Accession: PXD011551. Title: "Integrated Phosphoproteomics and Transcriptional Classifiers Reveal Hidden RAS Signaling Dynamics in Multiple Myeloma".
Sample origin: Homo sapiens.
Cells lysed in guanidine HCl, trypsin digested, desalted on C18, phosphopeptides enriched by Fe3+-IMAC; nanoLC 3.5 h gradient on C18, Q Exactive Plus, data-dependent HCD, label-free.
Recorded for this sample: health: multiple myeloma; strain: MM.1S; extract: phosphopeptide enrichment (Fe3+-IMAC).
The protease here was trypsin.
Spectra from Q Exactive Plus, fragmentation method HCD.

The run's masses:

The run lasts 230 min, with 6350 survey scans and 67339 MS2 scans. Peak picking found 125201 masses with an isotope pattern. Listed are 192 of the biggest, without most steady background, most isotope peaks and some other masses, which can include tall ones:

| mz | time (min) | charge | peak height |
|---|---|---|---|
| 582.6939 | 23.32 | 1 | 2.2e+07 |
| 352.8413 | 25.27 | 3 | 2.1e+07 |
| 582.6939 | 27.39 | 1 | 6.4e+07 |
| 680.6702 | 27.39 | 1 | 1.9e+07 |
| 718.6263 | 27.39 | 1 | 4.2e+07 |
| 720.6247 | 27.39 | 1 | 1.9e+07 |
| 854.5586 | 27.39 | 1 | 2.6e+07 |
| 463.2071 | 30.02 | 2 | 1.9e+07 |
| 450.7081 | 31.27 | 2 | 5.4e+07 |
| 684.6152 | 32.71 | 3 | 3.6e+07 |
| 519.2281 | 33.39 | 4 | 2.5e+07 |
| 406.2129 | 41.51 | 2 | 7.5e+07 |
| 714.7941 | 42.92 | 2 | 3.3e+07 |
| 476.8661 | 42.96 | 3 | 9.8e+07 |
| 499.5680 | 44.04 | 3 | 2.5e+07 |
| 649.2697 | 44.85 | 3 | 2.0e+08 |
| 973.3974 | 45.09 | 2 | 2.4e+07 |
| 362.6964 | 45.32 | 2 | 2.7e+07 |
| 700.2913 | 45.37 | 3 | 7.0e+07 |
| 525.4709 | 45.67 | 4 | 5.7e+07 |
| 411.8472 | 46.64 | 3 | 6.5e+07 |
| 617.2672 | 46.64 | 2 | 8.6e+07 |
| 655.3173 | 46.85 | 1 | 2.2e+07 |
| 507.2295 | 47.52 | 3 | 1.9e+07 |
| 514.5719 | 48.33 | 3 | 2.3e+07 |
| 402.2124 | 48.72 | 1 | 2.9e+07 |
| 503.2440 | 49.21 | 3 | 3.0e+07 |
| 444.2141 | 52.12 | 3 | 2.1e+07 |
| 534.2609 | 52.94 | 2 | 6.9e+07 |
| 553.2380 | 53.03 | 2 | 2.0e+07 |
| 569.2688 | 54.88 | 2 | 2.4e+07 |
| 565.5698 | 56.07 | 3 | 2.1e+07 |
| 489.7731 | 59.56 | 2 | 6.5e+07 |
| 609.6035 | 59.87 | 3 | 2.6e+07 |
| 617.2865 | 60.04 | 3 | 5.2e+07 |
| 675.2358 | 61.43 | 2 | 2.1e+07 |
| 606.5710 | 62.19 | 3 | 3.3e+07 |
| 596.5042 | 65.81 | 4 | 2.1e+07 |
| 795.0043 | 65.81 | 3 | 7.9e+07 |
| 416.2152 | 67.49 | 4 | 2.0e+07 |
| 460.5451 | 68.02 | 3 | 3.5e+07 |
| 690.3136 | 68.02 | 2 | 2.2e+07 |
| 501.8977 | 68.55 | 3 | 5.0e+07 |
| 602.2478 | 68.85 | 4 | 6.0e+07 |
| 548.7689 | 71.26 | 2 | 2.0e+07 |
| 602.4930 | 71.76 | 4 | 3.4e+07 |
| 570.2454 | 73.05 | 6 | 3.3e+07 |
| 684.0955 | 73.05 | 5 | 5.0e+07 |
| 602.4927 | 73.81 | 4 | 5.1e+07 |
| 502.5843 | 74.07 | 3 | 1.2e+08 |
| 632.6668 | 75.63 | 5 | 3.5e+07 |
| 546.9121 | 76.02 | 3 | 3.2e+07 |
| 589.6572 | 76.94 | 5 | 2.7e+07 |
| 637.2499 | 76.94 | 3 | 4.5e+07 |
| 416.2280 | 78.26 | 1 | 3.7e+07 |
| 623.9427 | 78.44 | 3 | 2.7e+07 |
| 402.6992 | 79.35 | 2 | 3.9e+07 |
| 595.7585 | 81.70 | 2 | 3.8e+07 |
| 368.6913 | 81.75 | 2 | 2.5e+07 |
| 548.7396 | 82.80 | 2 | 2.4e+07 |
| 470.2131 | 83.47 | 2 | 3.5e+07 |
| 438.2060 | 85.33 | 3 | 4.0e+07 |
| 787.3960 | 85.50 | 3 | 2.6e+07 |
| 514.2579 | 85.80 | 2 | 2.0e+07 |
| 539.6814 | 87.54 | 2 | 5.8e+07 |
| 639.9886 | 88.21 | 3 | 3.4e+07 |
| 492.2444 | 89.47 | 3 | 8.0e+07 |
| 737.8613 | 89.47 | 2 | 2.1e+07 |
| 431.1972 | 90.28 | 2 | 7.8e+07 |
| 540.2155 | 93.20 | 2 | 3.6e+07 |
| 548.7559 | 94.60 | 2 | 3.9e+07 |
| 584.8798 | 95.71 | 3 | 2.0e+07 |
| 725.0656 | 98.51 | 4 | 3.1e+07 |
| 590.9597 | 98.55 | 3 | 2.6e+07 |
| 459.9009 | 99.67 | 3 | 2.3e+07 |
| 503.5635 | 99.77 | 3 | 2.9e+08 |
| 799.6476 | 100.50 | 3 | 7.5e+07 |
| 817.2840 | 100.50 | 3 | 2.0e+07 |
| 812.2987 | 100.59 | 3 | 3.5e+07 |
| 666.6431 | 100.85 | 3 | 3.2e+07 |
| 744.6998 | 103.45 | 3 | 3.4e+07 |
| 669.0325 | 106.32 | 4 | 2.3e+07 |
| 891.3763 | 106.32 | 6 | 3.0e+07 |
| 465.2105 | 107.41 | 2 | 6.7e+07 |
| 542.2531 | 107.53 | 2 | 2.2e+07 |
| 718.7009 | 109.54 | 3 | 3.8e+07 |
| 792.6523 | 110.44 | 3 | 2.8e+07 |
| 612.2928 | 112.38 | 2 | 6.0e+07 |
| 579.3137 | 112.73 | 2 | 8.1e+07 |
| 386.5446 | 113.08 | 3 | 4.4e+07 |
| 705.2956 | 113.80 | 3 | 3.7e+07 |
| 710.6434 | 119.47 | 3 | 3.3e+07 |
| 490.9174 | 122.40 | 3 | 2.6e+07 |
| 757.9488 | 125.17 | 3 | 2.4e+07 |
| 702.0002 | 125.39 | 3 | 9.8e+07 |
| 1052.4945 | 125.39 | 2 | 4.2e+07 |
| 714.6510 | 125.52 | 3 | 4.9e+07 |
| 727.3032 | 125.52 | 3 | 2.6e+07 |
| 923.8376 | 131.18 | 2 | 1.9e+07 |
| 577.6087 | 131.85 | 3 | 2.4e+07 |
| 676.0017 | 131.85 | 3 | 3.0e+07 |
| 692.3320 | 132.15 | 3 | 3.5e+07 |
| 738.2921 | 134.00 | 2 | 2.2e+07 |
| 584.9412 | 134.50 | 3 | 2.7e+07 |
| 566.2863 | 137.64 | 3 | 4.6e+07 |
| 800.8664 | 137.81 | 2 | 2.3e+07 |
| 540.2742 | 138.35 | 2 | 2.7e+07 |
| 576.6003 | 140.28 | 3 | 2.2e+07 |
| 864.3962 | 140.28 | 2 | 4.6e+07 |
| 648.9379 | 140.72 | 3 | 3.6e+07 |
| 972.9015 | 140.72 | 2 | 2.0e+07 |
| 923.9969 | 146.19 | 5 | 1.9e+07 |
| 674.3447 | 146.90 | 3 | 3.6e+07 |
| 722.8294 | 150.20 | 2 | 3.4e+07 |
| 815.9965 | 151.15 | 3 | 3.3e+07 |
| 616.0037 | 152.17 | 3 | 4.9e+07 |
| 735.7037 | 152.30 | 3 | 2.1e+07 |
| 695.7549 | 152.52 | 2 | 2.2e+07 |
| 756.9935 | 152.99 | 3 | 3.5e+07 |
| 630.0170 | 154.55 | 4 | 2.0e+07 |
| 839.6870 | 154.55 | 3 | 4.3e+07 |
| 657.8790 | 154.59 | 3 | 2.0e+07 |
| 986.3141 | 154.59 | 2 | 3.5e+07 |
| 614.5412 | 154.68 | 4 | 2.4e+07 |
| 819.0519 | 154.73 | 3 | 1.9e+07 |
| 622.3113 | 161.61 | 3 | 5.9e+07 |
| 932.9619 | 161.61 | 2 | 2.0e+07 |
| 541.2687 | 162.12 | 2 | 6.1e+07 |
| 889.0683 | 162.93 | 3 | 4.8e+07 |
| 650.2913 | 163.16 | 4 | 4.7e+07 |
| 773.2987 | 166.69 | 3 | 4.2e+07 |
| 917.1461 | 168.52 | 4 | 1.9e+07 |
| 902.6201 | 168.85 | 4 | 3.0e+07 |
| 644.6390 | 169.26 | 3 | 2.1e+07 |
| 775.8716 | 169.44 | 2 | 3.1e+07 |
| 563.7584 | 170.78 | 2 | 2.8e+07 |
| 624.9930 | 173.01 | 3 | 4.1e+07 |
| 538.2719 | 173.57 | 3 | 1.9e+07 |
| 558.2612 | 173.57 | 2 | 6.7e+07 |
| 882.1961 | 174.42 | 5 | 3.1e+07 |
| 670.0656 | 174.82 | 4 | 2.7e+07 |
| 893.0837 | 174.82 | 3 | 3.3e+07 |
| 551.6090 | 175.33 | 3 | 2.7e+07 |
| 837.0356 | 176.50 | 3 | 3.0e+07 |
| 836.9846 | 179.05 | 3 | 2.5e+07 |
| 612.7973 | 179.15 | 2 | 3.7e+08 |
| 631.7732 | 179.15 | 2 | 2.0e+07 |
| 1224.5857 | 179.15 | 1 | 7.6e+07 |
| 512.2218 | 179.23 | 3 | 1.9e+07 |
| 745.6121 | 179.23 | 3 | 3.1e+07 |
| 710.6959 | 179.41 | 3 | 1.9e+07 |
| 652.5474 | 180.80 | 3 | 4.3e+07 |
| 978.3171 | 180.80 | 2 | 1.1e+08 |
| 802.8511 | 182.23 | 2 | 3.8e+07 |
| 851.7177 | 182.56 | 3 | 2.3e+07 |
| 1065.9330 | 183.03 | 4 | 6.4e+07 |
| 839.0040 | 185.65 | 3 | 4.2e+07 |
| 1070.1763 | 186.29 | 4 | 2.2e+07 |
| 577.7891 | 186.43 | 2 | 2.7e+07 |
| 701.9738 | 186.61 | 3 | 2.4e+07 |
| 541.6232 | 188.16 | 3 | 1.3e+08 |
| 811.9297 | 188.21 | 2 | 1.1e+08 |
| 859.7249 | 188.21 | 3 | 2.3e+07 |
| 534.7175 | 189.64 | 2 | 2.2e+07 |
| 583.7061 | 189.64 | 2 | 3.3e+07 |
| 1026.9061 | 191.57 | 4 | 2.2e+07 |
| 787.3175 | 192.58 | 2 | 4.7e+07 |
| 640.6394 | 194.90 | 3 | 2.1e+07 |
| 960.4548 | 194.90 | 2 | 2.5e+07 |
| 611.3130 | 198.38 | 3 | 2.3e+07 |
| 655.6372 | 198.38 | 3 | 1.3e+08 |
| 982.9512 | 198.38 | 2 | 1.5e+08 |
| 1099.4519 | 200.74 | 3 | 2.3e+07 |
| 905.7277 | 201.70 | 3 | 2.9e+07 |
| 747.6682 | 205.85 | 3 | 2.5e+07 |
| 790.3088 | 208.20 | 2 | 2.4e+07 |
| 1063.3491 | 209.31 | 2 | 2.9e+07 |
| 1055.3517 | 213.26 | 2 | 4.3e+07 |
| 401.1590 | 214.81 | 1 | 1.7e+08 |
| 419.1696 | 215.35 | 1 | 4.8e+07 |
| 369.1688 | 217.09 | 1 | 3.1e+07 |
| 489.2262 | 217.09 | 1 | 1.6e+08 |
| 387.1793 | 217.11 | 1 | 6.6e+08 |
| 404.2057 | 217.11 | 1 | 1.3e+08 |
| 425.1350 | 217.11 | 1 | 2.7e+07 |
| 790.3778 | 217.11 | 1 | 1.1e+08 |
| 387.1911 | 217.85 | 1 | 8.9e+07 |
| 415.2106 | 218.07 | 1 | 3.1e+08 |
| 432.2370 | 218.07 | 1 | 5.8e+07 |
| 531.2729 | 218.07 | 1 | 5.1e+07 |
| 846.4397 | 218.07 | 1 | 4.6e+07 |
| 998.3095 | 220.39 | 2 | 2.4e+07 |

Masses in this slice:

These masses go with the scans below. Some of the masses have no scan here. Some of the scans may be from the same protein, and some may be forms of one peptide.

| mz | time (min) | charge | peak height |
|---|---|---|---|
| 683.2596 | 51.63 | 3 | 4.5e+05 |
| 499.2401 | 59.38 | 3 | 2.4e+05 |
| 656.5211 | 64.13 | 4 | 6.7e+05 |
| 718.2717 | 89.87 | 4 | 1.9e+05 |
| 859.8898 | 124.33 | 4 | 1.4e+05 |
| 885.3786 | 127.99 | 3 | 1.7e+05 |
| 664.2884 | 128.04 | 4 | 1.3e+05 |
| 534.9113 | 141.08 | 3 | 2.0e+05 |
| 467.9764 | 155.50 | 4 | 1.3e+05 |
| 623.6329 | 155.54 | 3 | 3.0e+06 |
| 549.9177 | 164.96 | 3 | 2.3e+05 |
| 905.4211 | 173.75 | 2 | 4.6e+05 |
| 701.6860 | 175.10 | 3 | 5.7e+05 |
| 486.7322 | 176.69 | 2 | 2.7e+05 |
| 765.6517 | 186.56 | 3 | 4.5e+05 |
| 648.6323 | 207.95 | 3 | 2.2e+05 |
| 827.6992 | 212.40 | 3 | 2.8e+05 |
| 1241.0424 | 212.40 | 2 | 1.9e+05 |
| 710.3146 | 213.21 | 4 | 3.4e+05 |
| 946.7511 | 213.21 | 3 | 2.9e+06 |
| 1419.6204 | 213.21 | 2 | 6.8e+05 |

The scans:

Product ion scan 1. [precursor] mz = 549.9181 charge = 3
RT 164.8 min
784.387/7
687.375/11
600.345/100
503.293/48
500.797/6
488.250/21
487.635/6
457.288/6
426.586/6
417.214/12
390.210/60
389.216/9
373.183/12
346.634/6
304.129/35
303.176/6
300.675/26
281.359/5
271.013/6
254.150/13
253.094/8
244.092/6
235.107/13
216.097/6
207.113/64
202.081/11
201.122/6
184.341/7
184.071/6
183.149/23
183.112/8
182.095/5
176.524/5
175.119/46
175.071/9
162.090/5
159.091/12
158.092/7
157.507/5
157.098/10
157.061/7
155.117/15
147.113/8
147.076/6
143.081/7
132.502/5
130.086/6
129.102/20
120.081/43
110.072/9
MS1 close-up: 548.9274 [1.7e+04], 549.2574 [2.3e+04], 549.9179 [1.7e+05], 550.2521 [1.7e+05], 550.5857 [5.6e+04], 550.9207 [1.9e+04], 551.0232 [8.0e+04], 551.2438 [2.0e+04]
Interpretation: SFSLASS[+79.9663]SNSPISQR
Reliability: less likely, 35%
Not ruled out: SFSLASSS[+79.9663]NSPISQR [less likely, 30%]; SFS[+79.9663]LASSSNSPISQR [less likely, 20%]; SFSLAS[+79.9663]SSNSPISQR [less likely, 5%]
What each peak is for the first candidate: 175.119 y1; 303.176 y2; 390.210 y3; 503.293 y4; 600.345 y5; 300.675 y5++; 687.375 y6; 235.107 b2; 158.092 y1-NH3; 373.183 y3-NH3; 784.387 y7-NH3; 304.129 b3-H2O; 417.214 b4-H2O; 488.250 b5-H2O; 207.113 a2; 183.112 SL-H2O internal; 184.071 SN-H2O internal; 201.122 SL internal; 202.081 SN internal; 216.097 SQ internal; 120.081 F immonium

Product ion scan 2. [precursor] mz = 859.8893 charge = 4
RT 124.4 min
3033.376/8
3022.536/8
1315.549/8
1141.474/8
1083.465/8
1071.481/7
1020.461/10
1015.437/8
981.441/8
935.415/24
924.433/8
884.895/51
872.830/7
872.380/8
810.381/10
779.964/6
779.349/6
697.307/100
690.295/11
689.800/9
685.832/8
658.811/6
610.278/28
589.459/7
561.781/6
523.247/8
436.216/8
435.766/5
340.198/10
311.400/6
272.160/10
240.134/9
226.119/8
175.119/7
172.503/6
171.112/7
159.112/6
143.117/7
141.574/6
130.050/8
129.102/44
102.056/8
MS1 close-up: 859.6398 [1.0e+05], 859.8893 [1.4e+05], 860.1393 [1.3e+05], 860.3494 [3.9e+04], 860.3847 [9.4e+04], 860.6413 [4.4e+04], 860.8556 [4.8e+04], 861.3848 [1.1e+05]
Interpretation: VSES[+79.9663]EGKLEGQATAVTPNKNSSC[+57.0215]GGGISSSSSSR selected as M+1
Reliability: less likely, 35%
Not ruled out: VS[+79.9663]ESEGKLEGQATAVTPNKNSSC[+57.0215]GGGISSSSSSR selected as M+1 [less likely, 35%]; VSESEGKLEGQAT[+79.9663]AVTPNKNSSC[+57.0215]GGGISSSSSSR selected as M+1 [less likely, 15%]
What each peak is for the first candidate: 175.119 y1; 436.216 y4; 523.247 y5; 610.278 y6; 697.307 y7; 810.381 y8; 924.433 y10; 981.441 y11; 1141.474 y12; 1315.549 y14; 779.349 y16++; 884.895 y18++; 935.415 y19++; 1020.461 y21++; 689.800 b13-H2O++; 690.295 b13-NH3++; 159.112 a2; 143.117 AV-CO internal; 171.112 AV internal; 272.160 TAV internal; 340.198 PNK internal; 102.056 E immonium

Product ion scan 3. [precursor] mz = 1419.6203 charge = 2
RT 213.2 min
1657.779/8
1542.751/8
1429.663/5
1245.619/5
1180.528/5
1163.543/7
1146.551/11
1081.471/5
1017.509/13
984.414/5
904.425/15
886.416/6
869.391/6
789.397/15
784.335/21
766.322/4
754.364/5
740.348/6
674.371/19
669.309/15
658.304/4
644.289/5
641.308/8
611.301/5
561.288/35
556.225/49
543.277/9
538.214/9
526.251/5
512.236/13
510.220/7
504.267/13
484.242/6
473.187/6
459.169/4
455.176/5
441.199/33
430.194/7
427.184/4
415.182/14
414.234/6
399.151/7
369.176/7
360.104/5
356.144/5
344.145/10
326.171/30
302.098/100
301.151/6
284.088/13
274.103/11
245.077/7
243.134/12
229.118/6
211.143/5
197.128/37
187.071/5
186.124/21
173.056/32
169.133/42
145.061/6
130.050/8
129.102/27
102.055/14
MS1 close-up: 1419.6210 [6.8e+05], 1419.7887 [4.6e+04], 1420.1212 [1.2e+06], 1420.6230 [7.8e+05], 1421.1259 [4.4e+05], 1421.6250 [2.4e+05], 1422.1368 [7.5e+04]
Interpretation: DGELPVEDDIDLS[+79.9663]DVELDDLGKDEL
Reliability: almost certain, 99%
What each peak is: 504.267 y4; 561.288 y5; 674.371 y6; 789.397 y7; 904.425 y8; 1017.509 y9; 1146.551 y10; 1245.619 y11; 173.056 b2; 302.098 b3; 415.182 b4; 512.236 b5; 611.301 b6; 740.348 b7; 243.134 y2-H2O; 543.277 y5-H2O; 886.416 y8-H2O; 1429.663 y13-H3PO4; 1542.751 y14-H3PO4; 1657.779 y15-H3PO4; 1163.543 y21-H3PO4++; 284.088 b3-H2O; 145.061 a2; 274.103 a3; 484.242 a5; 169.133 PV-CO internal; 186.124 GK internal; 187.071 GE internal; 197.128 PV internal; 211.143 LP internal; 229.118 VE internal; 245.077 ED internal; 301.151 GKD internal; 326.171 PVE internal; 344.145 VED internal; 360.104 EDD internal; 414.234 DLGK internal; 430.194 GKDE internal; 441.199 PVED internal; 459.169 VEDD internal; 473.187 EDDI internal; 556.225 PVEDD internal; 669.309 PVEDDI internal; 102.055 E immonium

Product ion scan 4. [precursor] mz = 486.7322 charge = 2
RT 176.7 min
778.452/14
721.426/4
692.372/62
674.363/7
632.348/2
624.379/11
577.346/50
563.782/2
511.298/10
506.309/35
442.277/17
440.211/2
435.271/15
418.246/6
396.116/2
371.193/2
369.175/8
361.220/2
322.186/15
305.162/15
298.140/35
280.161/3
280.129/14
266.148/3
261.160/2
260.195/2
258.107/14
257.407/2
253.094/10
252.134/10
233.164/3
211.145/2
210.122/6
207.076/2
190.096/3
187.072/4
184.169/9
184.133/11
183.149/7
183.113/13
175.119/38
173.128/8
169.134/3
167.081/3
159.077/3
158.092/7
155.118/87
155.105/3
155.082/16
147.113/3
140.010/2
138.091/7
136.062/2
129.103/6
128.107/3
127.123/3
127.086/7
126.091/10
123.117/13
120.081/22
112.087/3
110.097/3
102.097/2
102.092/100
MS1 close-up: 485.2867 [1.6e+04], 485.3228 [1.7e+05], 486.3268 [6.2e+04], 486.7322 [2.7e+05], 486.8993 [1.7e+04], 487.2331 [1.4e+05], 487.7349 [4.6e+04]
Interpretation: S[+79.9663]IDAALFR
Reliability: almost certain, 99%
What each peak is: 175.119 y1; 322.186 y2; 435.271 y3; 506.309 y4; 577.346 y5; 692.372 y6; 396.116 b3; 158.092 y1-NH3; 305.162 y2-NH3; 418.246 y3-NH3; 674.363 y6-H2O; 183.113 b2-H3PO4; 298.140 b3-H3PO4; 369.175 b4-H3PO4; 440.211 b5-H3PO4; 140.010 a1; 253.094 a2; 159.077 DA-CO internal; 187.072 DA internal; 233.164 LF-CO internal; 258.107 DAA internal; 261.160 LF internal; 371.193 IDAA internal; 112.087 R-NH3 immonium; 120.081 F immonium

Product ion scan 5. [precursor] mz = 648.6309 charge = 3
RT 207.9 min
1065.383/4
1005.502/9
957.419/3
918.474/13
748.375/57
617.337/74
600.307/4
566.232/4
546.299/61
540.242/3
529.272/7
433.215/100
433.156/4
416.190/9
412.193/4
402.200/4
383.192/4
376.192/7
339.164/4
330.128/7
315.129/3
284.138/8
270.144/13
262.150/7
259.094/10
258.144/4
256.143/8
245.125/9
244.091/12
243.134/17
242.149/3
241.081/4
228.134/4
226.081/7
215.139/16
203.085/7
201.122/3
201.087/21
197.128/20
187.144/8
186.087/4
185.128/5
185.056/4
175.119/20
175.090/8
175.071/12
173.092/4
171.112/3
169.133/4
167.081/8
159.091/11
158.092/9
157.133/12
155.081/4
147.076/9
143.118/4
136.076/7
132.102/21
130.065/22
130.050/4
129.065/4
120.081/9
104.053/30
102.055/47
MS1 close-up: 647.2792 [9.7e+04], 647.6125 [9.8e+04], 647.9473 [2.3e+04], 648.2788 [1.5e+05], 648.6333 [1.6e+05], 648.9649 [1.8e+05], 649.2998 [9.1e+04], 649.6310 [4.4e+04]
Interpretation: SSLNSS[+79.9663]PWSGLMALGNSR
Reliability: more likely than not, 75%
Not ruled out: SSLNS[+79.9663]SPWSGLMALGNSR [less likely, 20%]
What each peak is for the first candidate: 175.119 y1; 262.150 y2; 376.192 y3; 433.215 y4; 546.299 y5; 617.337 y6; 748.375 y7; 918.474 y9; 1005.502 y10; 175.071 b2; 402.200 b4; 158.092 y1-NH3; 245.125 y2-NH3; 416.190 y4-NH3; 529.272 y5-NH3; 600.307 y6-NH3; 270.144 b3-H2O; 147.076 a2; 143.118 GL-CO internal; 157.133 AL-CO internal; 171.112 GL internal; 175.090 MA-CO internal; 185.128 AL internal; 201.122 SL internal; 203.085 MA internal; 228.134 LN internal; 242.149 ALG internal; 256.143 PW-CO internal; 258.144 SGL internal; 284.138 PW internal; 104.053 M immonium; 159.091 W immonium

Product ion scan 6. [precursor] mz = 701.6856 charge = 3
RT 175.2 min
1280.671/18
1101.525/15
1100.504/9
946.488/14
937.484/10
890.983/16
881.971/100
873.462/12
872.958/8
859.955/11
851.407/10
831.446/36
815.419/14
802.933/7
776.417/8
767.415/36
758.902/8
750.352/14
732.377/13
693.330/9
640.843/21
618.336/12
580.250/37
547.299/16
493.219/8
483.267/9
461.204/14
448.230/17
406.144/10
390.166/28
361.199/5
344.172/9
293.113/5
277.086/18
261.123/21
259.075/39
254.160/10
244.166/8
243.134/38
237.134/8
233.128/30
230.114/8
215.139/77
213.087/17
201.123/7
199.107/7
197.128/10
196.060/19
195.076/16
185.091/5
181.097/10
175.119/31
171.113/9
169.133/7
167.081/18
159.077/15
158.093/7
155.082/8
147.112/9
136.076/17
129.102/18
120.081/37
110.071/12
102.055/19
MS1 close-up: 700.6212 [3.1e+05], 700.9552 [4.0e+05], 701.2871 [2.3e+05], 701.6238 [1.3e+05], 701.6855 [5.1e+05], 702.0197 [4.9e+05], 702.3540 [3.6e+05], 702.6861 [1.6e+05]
Interpretation: LETGAPRPPATVT[+79.9663]NAVSWR
Reliability: more likely than not, 80%
Not ruled out: LETGAPRPPAT[+79.9663]VTNAVSWR [less likely, 20%]
What each peak is for the first candidate: 175.119 y1; 361.199 y2; 448.230 y3; 547.299 y4; 618.336 y5; 732.377 y6; 243.134 b2; 158.093 y1-NH3; 344.172 y2-NH3; 815.419 y7-H3PO4; 1280.671 y12-H3PO4; 640.843 y12-H3PO4++; 767.415 y14-H3PO4++; 802.933 y15-H3PO4++; 831.446 y16-H3PO4++; 881.971 y17-H3PO4++; 946.488 y18-H3PO4++; 215.139 a2; 159.077 TG internal; 171.113 AV internal; 201.123 TV internal; 230.114 TGA internal; 254.160 PR internal; 102.055 E immonium

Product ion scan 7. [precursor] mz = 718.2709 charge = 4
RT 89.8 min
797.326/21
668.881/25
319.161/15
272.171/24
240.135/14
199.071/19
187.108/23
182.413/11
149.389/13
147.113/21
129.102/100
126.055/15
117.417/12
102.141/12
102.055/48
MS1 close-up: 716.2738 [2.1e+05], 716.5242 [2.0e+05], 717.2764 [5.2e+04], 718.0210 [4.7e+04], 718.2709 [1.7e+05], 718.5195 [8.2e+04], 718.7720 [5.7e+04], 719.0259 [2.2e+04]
Interpretation: KN[+0.9840]S[+79.9663]DEC[+57.0215]EVC[+57.0215]C[+57.0215]QGGQLLC[+57.0215]C[+57.0215]GTC[+57.0215]PR selected as M+1
Reliability: less likely, 25%
Not ruled out: KNS[+79.9663]DEC[+57.0215]EVC[+57.0215]C[+57.0215]QGGQ[+0.9840]LLC[+57.0215]C[+57.0215]GTC[+57.0215]PR selected as M+1 [less likely, 10%]; KNS[+79.9663]DEC[+57.0215]EVC[+57.0215]C[+57.0215]Q[+0.9840]GGQLLC[+57.0215]C[+57.0215]GTC[+57.0215]PR selected as M+1 [less likely, 5%]; KNS[+79.9663]DEC[+57.0215]EVC[+57.0215]C[+57.0215]QGGQLLC[+57.0215]C[+57.0215]GTC[+57.0215]PR selected as M+2 [less likely, 5%]
What each peak is for the first candidate: 272.171 y2; 102.055 E immonium

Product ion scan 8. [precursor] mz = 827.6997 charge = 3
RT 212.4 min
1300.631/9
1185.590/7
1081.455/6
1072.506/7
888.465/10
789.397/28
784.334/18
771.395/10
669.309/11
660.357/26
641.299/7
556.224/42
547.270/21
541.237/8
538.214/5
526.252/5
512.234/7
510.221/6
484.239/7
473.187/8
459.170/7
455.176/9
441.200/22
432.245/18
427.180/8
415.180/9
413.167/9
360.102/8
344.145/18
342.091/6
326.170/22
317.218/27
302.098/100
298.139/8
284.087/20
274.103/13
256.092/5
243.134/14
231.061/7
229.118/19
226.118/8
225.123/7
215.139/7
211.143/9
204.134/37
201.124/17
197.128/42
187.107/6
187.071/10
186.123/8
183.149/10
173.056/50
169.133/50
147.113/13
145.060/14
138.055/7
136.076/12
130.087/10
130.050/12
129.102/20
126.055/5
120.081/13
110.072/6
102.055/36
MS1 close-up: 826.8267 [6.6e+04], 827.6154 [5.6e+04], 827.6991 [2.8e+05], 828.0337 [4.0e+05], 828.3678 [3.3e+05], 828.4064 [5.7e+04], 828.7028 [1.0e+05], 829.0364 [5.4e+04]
Relative to scan 3, this peptide measures about 357.15 Da lighter. The peaks in common include scan 3's b2, b3, b4 and b5. Moved by the same mass: scan 3's y4 to 147.113 (y1 here), y5 to 204.134 (y2 here), y6 to 317.218 (y3 here), y7 to 432.245 (y4 here), y8 to 547.270 (y5 here).
Interpretation: DGELPVEDDIDLS[+79.9663]DVELDDLGK
Reliability: almost certain, 99%
What each peak is: 147.113 y1; 204.134 y2; 317.218 y3; 432.245 y4; 547.270 y5; 660.357 y6; 789.397 y7; 888.465 y8; 173.056 b2; 302.098 b3; 415.180 b4; 512.234 b5; 129.102 y1-H2O; 130.087 y1-NH3; 186.123 y2-H2O; 187.107 y2-NH3; 771.395 y7-H2O; 1072.506 y10-H3PO4; 1185.590 y11-H3PO4; 1300.631 y12-H3PO4; 284.087 b3-H2O; 145.060 a2; 274.103 a3; 484.239 a5; 169.133 PV-CO internal; 183.149 LP-CO internal; 187.071 GE internal; 197.128 PV internal; 201.124 VE-CO internal; 211.143 LP internal; 215.139 EL-CO internal; 225.123 EL-H2O internal; 229.118 VE internal; 231.061 DD internal; 243.134 EL internal; 326.170 PVE internal; 342.091 EDD-H2O internal; 344.145 VED internal; 360.102 EDD internal; 441.200 PVED internal; 459.170 VEDD internal; 473.187 EDDI internal; 556.224 PVEDD internal; 669.309 PVEDDI internal; 102.055 E immonium

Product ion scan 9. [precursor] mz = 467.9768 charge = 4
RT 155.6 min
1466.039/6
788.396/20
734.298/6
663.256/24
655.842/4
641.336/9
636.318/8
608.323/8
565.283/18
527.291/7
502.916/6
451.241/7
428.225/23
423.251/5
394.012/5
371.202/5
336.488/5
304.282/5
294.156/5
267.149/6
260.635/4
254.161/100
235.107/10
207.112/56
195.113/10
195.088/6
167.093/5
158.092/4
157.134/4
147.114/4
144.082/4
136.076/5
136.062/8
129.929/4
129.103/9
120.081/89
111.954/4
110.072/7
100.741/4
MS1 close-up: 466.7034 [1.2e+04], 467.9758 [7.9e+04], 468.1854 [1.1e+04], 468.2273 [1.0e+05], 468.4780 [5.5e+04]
Interpretation: RPS[+79.9663]QNAISFFNVGHSK
Reliability: almost certain, 99%
What each peak is: 147.114 y1; 371.202 y3; 428.225 y4; 527.291 y5; 641.336 y6; 788.396 y7; 254.161 b2; 663.256 b5; 734.298 b6; 129.103 y1-H2O; 451.241 b4-H3PO4; 565.283 b5-H3PO4; 636.318 b6-H3PO4; 167.093 GH-CO internal; 195.088 GH internal; 207.112 SF-CO internal; 235.107 SF internal; 294.156 VGH internal; 110.072 H immonium; 120.081 F immonium

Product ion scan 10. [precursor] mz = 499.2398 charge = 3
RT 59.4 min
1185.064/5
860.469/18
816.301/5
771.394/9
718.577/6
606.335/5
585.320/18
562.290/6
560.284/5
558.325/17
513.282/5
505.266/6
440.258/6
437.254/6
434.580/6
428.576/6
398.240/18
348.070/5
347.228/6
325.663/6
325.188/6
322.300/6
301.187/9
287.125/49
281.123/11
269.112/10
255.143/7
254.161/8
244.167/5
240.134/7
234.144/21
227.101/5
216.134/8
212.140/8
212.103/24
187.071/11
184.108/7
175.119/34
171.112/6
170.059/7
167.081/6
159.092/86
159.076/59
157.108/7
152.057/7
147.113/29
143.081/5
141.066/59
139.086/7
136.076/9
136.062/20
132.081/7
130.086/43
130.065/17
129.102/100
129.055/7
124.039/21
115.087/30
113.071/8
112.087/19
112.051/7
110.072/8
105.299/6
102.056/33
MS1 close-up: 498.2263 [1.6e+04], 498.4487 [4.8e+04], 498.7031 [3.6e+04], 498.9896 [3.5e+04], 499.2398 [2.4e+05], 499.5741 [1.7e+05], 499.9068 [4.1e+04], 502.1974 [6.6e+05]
Interpretation: GEWNRKS[+79.9663]PNLSK
Reliability: almost certain, 99%
What each peak is: 147.113 y1; 234.144 y2; 347.228 y3; 558.325 y5; 505.266 y8++; 562.290 y9++; 187.071 b2; 771.394 b6; 129.102 y1-H2O; 130.086 y1-NH3; 216.134 y2-H2O; 606.335 y10-H3PO4++; 159.076 a2; 325.188 PNL internal; 102.056 E immonium; 112.087 R-NH3 immonium; 159.092 W immonium

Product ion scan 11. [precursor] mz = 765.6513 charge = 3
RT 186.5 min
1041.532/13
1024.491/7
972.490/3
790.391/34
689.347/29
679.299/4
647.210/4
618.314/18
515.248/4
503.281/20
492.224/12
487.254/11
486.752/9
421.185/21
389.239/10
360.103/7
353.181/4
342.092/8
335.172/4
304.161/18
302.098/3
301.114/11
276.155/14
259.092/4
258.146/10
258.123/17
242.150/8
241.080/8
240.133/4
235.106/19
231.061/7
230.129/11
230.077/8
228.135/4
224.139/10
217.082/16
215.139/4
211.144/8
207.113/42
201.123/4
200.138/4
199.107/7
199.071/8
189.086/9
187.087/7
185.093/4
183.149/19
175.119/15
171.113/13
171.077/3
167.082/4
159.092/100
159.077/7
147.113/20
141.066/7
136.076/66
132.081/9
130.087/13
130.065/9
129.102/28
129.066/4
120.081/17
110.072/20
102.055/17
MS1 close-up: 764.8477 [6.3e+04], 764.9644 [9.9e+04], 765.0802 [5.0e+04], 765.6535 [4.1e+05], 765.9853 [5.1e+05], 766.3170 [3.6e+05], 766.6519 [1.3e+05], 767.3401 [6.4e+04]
Interpretation: YAWASEEDDASS[+79.9663]LTADNLEK
Reliability: more likely than not, 75%
Not ruled out: YAWASEEDDAS[+79.9663]SLTADNLEK [less likely, 20%]
What each peak is for the first candidate: 147.113 y1; 276.155 y2; 389.239 y3; 503.281 y4; 618.314 y5; 689.347 y6; 790.391 y7; 235.106 b2; 421.185 b3; 492.224 b4; 129.102 y1-H2O; 130.087 y1-NH3; 258.146 y2-H2O; 972.490 y9-H3PO4; 486.752 y9-H3PO4++; 207.113 a2; 141.066 AS-H2O internal; 159.077 AS internal; 189.086 SE-CO internal; 199.071 SE-H2O internal; 200.138 NL-CO internal; 215.139 LT internal; 217.082 SE internal; 228.135 NL internal; 230.077 DN internal; 230.129 AW-CO internal; 231.061 DD internal; 241.080 EE-H2O internal; 258.123 AW internal; 259.092 EE internal; 301.114 ADN internal; 302.098 DDA internal; 342.092 EDD-H2O internal; 360.103 EDD internal; 102.055 E immonium; 136.076 Y immonium; 159.092 W immonium

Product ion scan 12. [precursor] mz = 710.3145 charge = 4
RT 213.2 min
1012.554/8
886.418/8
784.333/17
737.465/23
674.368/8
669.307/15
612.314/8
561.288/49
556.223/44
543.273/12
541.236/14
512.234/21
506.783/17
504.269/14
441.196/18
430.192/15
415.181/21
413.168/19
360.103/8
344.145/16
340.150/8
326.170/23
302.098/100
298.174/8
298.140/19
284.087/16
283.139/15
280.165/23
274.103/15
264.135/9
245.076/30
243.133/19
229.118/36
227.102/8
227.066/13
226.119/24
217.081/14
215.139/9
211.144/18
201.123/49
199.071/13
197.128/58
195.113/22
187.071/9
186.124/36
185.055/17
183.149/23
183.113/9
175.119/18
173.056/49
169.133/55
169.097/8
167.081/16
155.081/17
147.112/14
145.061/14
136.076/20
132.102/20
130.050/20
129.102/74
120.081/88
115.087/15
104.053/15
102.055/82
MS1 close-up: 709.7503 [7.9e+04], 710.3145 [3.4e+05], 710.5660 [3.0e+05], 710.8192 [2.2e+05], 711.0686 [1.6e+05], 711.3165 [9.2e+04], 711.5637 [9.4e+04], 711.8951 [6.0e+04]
Same neutral mass as scan 3, in a different charge state and at about the same time. Shared peaks include scan 3's b2, b3, b4, b5, y4, y5 and y6.
Interpretation: DGELPVEDDIDLS[+79.9663]DVELDDLGKDEL
Reliability: highly likely, 90%
What each peak is: 132.102 y1; 504.269 y4; 561.288 y5; 674.368 y6; 173.056 b2; 302.098 b3; 415.181 b4; 512.234 b5; 243.133 y2-H2O; 543.273 y5-H2O; 886.418 y8-H2O; 284.087 b3-H2O; 145.061 a2; 274.103 a3; 326.170 PVE internal; 344.145 VED internal; 360.103 EDD internal; 430.192 GKDE internal; 441.196 PVED internal; 556.223 PVEDD internal; 669.307 PVEDDI internal; 102.055 E immonium

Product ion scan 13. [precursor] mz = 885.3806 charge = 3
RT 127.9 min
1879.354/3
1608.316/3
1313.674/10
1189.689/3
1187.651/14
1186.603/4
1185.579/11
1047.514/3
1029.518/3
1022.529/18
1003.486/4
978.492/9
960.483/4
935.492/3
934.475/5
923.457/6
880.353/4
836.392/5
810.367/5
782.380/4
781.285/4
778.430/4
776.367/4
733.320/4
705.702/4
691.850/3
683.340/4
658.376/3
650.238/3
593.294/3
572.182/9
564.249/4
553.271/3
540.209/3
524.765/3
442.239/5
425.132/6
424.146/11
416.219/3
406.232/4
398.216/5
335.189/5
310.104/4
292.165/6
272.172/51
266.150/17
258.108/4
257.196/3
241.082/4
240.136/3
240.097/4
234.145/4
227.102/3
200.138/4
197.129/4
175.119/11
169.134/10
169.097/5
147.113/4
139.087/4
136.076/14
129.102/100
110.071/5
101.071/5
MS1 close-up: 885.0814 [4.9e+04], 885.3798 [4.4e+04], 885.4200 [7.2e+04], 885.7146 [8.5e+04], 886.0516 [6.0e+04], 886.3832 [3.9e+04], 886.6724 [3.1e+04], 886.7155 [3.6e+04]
Interpretation: AKTDHGAEIVYKS[+79.9663]PVVS[+79.9663]GDTS[+79.9663]PR
Reliability: highly likely, 95%
What each peak is: 175.119 y1; 272.172 y2; 540.209 y4; 200.138 b2; 416.219 b4; 553.271 b5; 810.367 b8; 923.457 b9; 1022.529 b10; 1185.579 b11; 593.294 b11++; 1313.674 b12; 442.239 y4-H3PO4; 781.285 y7-H3PO4; 880.353 y8-H3PO4; 691.850 b13-H3PO4++; 782.380 a8; 240.097 GAE-H2O internal; 258.108 GAE internal; 110.071 H immonium; 136.076 Y immonium

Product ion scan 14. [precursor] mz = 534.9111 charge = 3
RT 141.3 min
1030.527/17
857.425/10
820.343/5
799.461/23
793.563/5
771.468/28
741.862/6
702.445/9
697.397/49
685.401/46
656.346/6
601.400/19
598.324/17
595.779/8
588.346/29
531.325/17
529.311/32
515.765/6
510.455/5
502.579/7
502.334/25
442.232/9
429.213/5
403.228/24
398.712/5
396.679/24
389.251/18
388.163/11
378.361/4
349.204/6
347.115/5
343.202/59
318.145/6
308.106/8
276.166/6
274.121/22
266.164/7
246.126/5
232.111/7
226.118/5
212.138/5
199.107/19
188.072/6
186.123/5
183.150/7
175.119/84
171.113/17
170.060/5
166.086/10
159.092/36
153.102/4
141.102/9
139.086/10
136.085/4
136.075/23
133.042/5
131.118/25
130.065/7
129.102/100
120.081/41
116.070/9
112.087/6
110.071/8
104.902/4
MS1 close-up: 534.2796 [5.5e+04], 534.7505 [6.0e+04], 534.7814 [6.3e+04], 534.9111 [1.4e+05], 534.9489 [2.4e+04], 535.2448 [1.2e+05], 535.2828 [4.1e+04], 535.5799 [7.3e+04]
Interpretation: KWC[+57.0215]FS[+79.9663]EPGKLDR
Reliability: almost certain, 99%
What each peak is: 175.119 y1; 403.228 y3; 531.325 y4; 266.164 y4++; 588.346 y5; 685.401 y6; 343.202 y6++; 398.712 y7-H2O++; 442.232 y8-H3PO4++; 1030.527 y9-H3PO4; 515.765 y9-H3PO4++; 595.779 y10-H3PO4++; 820.343 b6-H3PO4; 112.087 R-NH3 immonium; 120.081 F immonium; 133.042 C(cam) immonium; 159.092 W immonium

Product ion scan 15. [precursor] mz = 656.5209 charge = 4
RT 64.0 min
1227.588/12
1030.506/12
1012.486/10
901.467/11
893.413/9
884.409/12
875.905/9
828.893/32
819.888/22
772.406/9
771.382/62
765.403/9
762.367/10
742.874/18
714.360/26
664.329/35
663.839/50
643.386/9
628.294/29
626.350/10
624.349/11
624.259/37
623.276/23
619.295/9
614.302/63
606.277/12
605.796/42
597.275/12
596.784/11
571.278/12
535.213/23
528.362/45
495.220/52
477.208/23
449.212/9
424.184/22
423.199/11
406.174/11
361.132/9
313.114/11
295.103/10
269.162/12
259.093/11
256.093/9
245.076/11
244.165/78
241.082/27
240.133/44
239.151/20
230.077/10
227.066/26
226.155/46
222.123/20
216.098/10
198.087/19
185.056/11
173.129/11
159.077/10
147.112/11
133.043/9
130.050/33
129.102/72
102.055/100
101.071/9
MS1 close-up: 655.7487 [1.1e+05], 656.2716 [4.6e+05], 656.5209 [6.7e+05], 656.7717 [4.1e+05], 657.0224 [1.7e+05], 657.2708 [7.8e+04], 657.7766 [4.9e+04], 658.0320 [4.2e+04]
Interpretation: unassigned

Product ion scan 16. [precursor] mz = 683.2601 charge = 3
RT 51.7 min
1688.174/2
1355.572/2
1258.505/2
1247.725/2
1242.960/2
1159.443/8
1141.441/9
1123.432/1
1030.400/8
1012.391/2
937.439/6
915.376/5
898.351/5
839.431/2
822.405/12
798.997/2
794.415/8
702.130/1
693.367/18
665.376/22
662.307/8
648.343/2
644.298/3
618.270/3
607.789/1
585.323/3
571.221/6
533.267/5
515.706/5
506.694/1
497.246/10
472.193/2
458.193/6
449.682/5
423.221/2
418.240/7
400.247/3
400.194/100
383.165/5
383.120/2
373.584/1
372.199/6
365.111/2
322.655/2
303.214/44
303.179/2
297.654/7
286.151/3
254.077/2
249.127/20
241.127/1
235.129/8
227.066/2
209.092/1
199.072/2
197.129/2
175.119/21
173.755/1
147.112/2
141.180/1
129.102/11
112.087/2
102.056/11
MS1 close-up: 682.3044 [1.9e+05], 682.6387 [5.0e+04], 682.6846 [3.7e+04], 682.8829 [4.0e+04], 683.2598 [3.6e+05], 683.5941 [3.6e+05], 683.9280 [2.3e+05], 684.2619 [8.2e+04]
Interpretation: RENPPVEDS[+79.9663]S[+79.9663]DEDDKR
Reliability: almost certain, 99%
What each peak is: 175.119 y1; 303.214 y2; 418.240 y3; 533.267 y4; 662.307 y5; 286.151 b2; 400.194 b3; 497.246 b4; 249.127 b4++; 297.654 b5++; 693.367 b6; 822.405 b7; 937.439 b8; 644.298 y5-H2O; 322.655 y5-H2O++; 383.165 b3-NH3; 372.199 a3; 665.376 a6; 794.415 a7; 197.129 PV internal; 423.221 PPVE internal; 102.056 E immonium; 112.087 R-NH3 immonium

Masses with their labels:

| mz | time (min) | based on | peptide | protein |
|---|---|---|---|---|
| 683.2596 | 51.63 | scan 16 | RENPPVEDS[+79.9663]S[+79.9663]DEDDKR | STT3B |
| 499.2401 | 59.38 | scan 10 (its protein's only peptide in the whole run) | GEWNRKS[+79.9663]PNLSK | PSMD8 (rests on one peptide) |
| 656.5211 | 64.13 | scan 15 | no label | - |
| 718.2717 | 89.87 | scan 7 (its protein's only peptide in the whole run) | KN[+0.9840]S[+79.9663]DEC[+57.0215]EVC[+57.0215]C[+57.0215]QGGQLLC[+57.0215]C[+57.0215]GTC[+57.0215]PR selected as M+1 (only a guess) | SP110, if the peptide is right (rests on one peptide) |
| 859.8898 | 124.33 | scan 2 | VSES[+79.9663]EGKLEGQATAVTPNKNSSC[+57.0215]GGGISSSSSSR selected as M+1 (site uncertain) | OSBPL11 |
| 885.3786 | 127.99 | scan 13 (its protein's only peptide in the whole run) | AKTDHGAEIVYKS[+79.9663]PVVS[+79.9663]GDTS[+79.9663]PR | MAPT (rests on one peptide) |
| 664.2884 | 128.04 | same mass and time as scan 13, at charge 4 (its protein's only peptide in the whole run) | AKTDHGAEIVYKS[+79.9663]PVVS[+79.9663]GDTS[+79.9663]PR | MAPT (rests on one peptide) |
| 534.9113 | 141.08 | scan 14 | KWC[+57.0215]FS[+79.9663]EPGKLDR | SHROOM1 |
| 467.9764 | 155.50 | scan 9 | RPS[+79.9663]QNAISFFNVGHSK | OSBPL11 |
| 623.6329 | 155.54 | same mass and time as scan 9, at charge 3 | RPS[+79.9663]QNAISFFNVGHSK | OSBPL11 |
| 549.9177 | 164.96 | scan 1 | SFSLASS[+79.9663]SNSPISQR (site uncertain) | OSBPL11 |
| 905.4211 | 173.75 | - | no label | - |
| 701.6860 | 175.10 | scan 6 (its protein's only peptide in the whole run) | LETGAPRPPATVT[+79.9663]NAVSWR (site uncertain) | AP1M1 (rests on one peptide) |
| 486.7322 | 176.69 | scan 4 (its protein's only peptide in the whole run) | S[+79.9663]IDAALFR | PRRT3 (rests on one peptide) |
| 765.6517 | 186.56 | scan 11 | YAWASEEDDASS[+79.9663]LTADNLEK (site uncertain) | a variant or close relative of CEP131 |
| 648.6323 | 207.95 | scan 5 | SSLNSS[+79.9663]PWSGLMALGNSR (site uncertain) | STT3B |
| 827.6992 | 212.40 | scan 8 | DGELPVEDDIDLS[+79.9663]DVELDDLGK | PDIA6 |
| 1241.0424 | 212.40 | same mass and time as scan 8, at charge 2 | DGELPVEDDIDLS[+79.9663]DVELDDLGK | PDIA6 |
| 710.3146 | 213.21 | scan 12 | DGELPVEDDIDLS[+79.9663]DVELDDLGKDEL | PDIA6 |
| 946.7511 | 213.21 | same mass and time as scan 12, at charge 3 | DGELPVEDDIDLS[+79.9663]DVELDDLGKDEL | PDIA6 |
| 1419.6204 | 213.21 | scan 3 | DGELPVEDDIDLS[+79.9663]DVELDDLGKDEL | PDIA6 |

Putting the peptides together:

- Scans 1, 2 and 9: 3 peptides of Oxysterol-binding protein-related protein 11 (OSBPL11, Q9BXB4). These scans cover residues 12-45 and 172-202 of its 747 residues.
- Scans 3, 8 and 12: 2 peptides of Protein disulfide-isomerase A6 (PDIA6, Q15084). These scans cover residues 416-440 of its 440 residues.
- Scans 5 and 16: 2 peptides of Dolichyl-diphosphooligosaccharide--protein glycosyltransferase subunit STT3B (STT3B, Q8TCJ2). These scans cover residues 13-30 and 490-505 of its 826 residues.